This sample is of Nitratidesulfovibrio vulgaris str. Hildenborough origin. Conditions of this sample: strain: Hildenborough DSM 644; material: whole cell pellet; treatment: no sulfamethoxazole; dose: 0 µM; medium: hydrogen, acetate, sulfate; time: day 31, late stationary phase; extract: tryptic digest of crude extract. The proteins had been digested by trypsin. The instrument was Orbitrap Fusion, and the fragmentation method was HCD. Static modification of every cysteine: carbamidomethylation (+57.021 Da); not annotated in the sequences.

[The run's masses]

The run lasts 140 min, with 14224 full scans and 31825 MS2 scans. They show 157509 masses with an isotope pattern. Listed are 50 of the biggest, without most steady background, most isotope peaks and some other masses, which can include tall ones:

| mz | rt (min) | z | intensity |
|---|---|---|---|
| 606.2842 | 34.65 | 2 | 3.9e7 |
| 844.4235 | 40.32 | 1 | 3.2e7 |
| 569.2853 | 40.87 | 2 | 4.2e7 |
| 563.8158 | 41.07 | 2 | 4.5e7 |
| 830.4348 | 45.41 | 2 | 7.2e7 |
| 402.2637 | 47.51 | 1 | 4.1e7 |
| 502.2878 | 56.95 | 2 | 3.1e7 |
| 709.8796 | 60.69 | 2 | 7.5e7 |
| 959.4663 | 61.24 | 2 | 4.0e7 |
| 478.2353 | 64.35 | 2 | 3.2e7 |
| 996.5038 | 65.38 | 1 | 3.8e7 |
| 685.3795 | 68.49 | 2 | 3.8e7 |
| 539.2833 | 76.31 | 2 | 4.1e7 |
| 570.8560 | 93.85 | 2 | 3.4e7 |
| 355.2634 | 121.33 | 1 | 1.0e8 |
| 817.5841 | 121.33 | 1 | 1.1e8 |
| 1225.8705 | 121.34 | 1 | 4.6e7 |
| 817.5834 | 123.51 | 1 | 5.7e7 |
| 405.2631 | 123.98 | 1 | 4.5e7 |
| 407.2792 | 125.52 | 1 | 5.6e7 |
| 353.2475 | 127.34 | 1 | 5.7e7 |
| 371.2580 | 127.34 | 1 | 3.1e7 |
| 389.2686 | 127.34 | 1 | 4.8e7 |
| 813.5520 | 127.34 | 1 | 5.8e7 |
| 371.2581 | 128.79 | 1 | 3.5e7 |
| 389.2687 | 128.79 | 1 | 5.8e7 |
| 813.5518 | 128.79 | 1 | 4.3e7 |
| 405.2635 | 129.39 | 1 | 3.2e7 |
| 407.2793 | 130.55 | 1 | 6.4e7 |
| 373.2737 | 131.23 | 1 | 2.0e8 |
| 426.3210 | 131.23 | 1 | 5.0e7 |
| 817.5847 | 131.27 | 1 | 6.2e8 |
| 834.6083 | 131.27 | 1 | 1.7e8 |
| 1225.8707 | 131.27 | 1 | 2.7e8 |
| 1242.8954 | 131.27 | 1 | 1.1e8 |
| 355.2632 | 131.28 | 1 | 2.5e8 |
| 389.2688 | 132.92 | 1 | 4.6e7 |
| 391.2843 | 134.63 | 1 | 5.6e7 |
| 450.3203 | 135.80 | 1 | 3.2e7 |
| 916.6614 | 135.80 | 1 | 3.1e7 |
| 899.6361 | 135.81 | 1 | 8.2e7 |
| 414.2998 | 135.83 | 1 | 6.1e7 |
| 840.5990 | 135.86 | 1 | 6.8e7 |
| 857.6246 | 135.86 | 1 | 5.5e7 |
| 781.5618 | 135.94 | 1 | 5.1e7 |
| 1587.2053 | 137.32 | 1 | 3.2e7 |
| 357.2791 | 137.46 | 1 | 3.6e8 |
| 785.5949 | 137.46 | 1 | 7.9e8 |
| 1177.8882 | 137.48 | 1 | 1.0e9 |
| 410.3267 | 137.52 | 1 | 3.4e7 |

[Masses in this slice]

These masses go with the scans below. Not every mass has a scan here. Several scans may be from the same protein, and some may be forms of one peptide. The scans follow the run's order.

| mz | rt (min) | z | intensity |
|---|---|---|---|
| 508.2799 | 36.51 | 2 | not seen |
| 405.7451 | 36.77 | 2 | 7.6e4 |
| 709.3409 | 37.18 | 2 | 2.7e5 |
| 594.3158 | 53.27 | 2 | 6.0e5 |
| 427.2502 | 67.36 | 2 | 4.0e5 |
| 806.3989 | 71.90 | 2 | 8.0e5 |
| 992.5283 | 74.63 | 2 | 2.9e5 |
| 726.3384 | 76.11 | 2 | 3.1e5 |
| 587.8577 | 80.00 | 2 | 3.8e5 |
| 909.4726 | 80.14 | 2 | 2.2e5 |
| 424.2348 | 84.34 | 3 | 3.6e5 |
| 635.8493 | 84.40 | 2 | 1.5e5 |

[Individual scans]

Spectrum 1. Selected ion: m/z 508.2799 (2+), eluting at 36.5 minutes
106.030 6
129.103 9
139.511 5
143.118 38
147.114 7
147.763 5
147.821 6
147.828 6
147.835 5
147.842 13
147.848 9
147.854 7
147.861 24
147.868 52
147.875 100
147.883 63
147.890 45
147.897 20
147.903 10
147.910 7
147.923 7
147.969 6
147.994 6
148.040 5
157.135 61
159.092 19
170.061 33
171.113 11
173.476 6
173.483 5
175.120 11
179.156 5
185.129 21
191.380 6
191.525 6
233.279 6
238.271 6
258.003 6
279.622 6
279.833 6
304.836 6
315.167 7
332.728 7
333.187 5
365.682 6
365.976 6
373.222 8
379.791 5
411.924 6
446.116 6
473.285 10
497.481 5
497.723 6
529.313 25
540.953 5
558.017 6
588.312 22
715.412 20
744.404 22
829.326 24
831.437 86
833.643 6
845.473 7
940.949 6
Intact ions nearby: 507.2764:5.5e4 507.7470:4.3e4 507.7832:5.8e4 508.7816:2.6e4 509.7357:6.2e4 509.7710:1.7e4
Assignments: 175.120 [y1 +R]; 473.285 [y4 +NLA]; 588.312 [y5 +D]; 744.404 [y7 +GV]; 831.437 [y8 +S]; 185.129 [b2 +AL]; 157.135 [a2]
First choice: ALSGVDNLAR
Conf.: firm

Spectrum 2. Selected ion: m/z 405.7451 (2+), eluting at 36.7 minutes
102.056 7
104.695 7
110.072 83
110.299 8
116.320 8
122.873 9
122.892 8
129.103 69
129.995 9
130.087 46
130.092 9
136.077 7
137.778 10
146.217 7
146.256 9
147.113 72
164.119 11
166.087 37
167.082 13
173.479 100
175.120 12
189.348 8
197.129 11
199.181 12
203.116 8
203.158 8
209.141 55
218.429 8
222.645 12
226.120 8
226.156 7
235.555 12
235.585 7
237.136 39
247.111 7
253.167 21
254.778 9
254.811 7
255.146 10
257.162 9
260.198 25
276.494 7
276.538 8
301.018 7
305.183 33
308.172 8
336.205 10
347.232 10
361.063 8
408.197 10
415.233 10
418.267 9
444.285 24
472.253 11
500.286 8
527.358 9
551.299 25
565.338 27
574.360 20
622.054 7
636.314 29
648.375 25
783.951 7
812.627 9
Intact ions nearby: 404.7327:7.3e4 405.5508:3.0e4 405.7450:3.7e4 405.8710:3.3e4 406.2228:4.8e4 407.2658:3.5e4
Assignments: 147.113 [y1 +K]; 260.198 [y2 +L]; 574.360 [y6]; 237.136 [b2 +HV]; 308.172 [b3 +A]; 551.299 [b6 +ATA]; 129.103 [y1-H2O]; 130.087 [y1-NH3]; 209.141 [a2]; 110.072 [H immonium]
First choice: HVAATALK
Conf.: firm

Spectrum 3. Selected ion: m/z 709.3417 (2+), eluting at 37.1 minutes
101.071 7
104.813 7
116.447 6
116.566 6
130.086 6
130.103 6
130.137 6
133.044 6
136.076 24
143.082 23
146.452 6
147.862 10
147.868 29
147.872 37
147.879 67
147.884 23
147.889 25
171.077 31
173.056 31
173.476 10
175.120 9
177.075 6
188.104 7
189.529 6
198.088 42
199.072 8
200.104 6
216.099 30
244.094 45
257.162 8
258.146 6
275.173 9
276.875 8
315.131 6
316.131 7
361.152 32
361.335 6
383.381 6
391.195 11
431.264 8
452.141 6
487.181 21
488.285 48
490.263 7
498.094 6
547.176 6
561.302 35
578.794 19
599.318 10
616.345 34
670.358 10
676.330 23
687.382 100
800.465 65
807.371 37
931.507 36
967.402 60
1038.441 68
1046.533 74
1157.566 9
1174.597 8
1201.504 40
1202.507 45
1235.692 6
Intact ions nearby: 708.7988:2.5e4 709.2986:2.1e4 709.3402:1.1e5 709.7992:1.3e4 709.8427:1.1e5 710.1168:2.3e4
Assignments: 275.173 [y2 +QK]; 431.264 [y4 +GV]; 488.285 [y5 +G]; 616.345 [y6 +Q]; 687.382 [y7 +A]; 800.465 [y8 +L]; 931.507 [y9 +M]; 1046.533 [y10 +D]; 1174.597 [y11 +Q]; 173.056 [b2 +DG]; 244.094 [b3 +A]; 487.181 [b5 +QD]; 130.086 [y1-NH3]; 257.162 [y2-H2O]; 258.146 [y2-NH3]; 599.318 [y6-NH3]; 670.358 [y7-NH3]; 1157.566 [y11-NH3]; 578.794 [y11-H2O++]; 216.099 [a3]; 200.104 [internal AQ]; 315.131 [internal AQD]; 101.071 [Q immonium]
First choice: DGAQDMLAQGGVQK
Conf.: firm

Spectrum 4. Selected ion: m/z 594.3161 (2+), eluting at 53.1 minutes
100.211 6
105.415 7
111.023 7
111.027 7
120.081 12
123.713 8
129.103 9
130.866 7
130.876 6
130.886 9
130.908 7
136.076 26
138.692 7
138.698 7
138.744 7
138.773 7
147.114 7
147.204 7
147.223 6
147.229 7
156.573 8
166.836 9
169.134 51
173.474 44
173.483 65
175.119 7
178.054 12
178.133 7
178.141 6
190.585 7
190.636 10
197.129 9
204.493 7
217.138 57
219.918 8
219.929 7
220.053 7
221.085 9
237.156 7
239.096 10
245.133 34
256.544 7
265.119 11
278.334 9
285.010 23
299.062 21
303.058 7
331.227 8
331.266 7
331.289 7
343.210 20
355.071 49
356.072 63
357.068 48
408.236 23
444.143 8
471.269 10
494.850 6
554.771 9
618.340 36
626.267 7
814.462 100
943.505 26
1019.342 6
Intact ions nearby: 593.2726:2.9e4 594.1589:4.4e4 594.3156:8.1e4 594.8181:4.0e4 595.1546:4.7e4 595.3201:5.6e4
Assignments: 175.119 [y1 +R]; 343.210 [y3 +PA]; 471.269 [y4 +Q]; 618.340 [y5 +F]; 814.462 [y7 +PV]; 943.505 [y8 +E]; 245.133 [b2 +LM]; 217.138 [a2]; 120.081 [F immonium]
First choice: LMEPVFQPAR
Conf.: firm

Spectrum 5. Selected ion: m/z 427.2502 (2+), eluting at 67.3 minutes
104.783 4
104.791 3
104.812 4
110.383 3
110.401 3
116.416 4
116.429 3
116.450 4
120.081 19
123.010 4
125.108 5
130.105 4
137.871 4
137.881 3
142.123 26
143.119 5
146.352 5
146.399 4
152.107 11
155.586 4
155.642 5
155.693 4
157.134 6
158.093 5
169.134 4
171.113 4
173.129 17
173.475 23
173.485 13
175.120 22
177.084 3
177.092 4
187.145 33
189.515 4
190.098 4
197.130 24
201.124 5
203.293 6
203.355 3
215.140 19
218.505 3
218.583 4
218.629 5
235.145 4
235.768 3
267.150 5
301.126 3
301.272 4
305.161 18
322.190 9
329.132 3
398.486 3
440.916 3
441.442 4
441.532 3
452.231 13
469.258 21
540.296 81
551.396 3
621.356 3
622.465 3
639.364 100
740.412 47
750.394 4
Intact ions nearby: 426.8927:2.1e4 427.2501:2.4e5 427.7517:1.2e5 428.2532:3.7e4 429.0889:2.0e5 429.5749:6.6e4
Assignments: 175.120 [y1 +R]; 322.190 [y2 +F]; 469.258 [y3 +F]; 540.296 [y4 +A]; 639.364 [y5 +V]; 740.412 [y6 +T]; 215.140 [b2 +LT]; 158.093 [y1-NH3]; 305.161 [y2-NH3]; 452.231 [y3-NH3]; 197.130 [b2-H2O]; 187.145 [a2]; 143.119 [internal VA-CO]; 171.113 [internal VA]; 173.129 [internal TV-CO]; 201.124 [internal TV]; 120.081 [F immonium]
First choice: LTVAFFR
Conf.: firm

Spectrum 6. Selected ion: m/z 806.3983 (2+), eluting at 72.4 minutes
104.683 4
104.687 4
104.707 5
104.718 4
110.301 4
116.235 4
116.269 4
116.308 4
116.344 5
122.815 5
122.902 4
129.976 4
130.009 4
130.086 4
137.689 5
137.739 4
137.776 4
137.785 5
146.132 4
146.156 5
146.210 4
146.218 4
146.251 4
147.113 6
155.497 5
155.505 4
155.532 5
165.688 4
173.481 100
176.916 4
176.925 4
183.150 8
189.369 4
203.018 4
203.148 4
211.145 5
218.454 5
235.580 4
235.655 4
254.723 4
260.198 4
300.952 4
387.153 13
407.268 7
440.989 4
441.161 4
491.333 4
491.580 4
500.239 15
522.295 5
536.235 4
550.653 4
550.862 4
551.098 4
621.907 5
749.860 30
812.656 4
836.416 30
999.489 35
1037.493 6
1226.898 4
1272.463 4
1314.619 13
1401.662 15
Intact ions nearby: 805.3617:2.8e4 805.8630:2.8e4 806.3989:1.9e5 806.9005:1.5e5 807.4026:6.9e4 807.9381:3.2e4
Assignments: 147.113 [y1 +K]; 260.198 [y2 +L]; 407.268 [y3 +F]; 522.295 [y4 +D]; 836.416 [y7 +GQE]; 999.489 [y8 +Y]; 1314.619 [y11 +SDL]; 1401.662 [y12 +S]; 749.860 [y13++ +P]; 211.145 [b2 +LP]; 500.239 [b5 +SSD]; 130.086 [y1-NH3]; 183.150 [a2]; 387.153 [internal PSSD]
First choice: LPSSDLYGQEDFLK
Conf.: firm

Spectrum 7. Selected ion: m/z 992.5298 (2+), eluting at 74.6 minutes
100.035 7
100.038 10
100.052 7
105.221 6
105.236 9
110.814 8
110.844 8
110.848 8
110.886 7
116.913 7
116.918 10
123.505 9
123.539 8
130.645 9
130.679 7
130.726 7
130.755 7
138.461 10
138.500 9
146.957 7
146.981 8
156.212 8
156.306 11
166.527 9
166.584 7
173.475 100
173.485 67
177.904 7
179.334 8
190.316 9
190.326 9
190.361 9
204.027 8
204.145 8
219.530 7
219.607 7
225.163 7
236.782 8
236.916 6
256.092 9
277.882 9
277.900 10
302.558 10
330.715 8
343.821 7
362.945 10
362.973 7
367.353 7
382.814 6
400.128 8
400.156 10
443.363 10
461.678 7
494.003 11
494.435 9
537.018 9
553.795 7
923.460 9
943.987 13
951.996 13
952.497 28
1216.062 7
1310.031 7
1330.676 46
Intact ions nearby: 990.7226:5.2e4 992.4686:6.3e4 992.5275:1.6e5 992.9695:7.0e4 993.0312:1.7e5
Assignments: 923.460 [y9]; 1330.676 [y13]
First choice: VVVGLADPNPVASGGAEYLR
Conf.: tentative

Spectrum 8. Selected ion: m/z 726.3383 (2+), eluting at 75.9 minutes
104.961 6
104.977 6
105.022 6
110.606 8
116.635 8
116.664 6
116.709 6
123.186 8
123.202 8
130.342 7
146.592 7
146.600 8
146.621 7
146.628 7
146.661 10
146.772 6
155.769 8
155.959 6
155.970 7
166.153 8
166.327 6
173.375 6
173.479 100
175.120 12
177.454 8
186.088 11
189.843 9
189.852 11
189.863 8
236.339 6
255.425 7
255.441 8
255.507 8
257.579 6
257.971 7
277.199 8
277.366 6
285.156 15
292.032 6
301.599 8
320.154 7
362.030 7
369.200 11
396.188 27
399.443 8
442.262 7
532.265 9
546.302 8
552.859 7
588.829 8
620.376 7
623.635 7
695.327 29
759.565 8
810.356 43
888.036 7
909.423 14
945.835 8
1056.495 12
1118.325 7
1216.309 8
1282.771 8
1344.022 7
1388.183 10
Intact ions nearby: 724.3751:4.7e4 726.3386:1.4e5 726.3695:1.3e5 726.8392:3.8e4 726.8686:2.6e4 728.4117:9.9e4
Assignments: 175.120 [y1 +R]; 369.200 [y3 +GH]; 532.265 [y4 +Y]; 695.327 [y5 +Y]; 810.356 [y6 +D]; 909.423 [y7 +V]; 1056.495 [y8 +F]; 396.188 [b4]; 285.156 [internal VGQ]
First choice: [Gln->pyro-Glu]-QVGQFVDYYGHR
Conf.: firm

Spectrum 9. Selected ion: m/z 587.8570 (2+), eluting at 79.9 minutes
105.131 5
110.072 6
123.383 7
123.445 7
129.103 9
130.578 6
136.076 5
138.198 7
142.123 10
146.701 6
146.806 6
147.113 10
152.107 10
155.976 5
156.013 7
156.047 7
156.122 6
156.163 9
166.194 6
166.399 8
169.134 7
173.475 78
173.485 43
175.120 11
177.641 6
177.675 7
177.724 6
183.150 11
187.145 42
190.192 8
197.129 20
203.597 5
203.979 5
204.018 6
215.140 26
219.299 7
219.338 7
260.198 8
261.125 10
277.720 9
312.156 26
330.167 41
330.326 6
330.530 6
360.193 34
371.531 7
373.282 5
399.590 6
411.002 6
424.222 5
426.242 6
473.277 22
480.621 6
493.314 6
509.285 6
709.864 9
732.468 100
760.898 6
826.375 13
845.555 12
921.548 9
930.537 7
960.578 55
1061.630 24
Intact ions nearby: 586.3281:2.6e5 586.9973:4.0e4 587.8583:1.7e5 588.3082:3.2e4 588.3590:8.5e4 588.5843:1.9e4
Assignments: 147.113 [y1 +K]; 260.198 [y2 +L]; 373.282 [y3 +I]; 732.468 [y6 +PYV]; 845.555 [y7 +L]; 960.578 [y8 +D]; 1061.630 [y9 +T]; 215.140 [b2 +LT]; 330.167 [b3 +D]; 129.103 [y1-H2O]; 197.129 [b2-H2O]; 312.156 [b3-H2O]; 187.145 [a2]; 261.125 [internal PY]; 360.193 [internal PYV]; 473.277 [internal LPYV]; 136.076 [Y immonium]
First choice: LTDLPYVILK
Conf.: firm

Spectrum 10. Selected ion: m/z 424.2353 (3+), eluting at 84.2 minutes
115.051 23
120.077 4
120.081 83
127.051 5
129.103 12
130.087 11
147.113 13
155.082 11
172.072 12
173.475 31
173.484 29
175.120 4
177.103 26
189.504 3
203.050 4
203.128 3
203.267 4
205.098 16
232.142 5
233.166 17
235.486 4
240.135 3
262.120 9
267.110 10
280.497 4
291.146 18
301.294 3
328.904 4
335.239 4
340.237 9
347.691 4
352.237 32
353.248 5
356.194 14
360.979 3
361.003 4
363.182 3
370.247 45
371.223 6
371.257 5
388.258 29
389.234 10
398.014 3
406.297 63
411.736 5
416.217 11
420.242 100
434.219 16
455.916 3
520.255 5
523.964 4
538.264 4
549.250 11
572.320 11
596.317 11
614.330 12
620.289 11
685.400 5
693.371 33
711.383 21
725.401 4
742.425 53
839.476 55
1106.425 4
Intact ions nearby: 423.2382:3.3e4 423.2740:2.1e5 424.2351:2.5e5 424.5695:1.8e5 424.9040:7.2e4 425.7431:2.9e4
Assignments: 147.113 [y1 +K]; 416.217 [y4 +PGD]; 572.320 [y5 +R]; 685.400 [y6 +I]; 742.425 [y7 +G]; 839.476 [y8 +P]; 420.242 [y8++]; 115.051 [b2 +GG]; 172.072 [b3 +G]; 129.103 [y1-H2O]; 130.087 [y1-NH3]; 725.401 [y7-NH3]; 262.120 [internal GGF]; 120.081 [F immonium]
First choice: GGGFIPGIRPGDK
Conf.: firm

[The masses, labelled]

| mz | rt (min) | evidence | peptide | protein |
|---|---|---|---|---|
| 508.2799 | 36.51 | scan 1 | ALSGVDNLAR | secY |
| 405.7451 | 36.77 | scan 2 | HVAATALK | Snf2 family protein (Q72AB2) |
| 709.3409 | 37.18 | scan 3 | DGAQDMLAQGGVQK | Snf2 family protein (Q72AB2) |
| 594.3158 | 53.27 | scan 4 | LMEPVFQPAR | Snf2 family protein (Q72AB2) |
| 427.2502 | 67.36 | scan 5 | LTVAFFR | Snf2 family protein (Q72AB2) |
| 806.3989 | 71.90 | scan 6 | LPSSDLYGQEDFLK | Snf2 family protein (Q72AB2) |
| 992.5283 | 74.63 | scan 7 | VVVGLADPNPVASGGAEYLR (uncertain) | ribD, if the peptide is right |
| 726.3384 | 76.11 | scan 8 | [Gln->pyro-Glu]-QVGQFVDYYGHR | Snf2 family protein (Q72AB2) |
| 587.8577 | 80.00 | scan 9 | LTDLPYVILK | ribD |
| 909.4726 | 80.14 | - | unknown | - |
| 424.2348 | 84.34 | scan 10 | GGGFIPGIRPGDK | secY |
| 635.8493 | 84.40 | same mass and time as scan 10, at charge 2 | GGGFIPGIRPGDK | secY |

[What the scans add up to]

- Scans 1 and 10: 2 peptides of Protein translocase subunit SecY (secY, Q72CG0). These scans cover residues 2-11 and 344-356 of its 437 residues.
- Scans 2, 3, 4, 5, 6 and 8: 6 peptides of Snf2 family protein (DVU_2085, Q72AB2). These scans cover residues 11-24, 77-84, 137-143, 182-193 and 320-343 of its 1055 residues.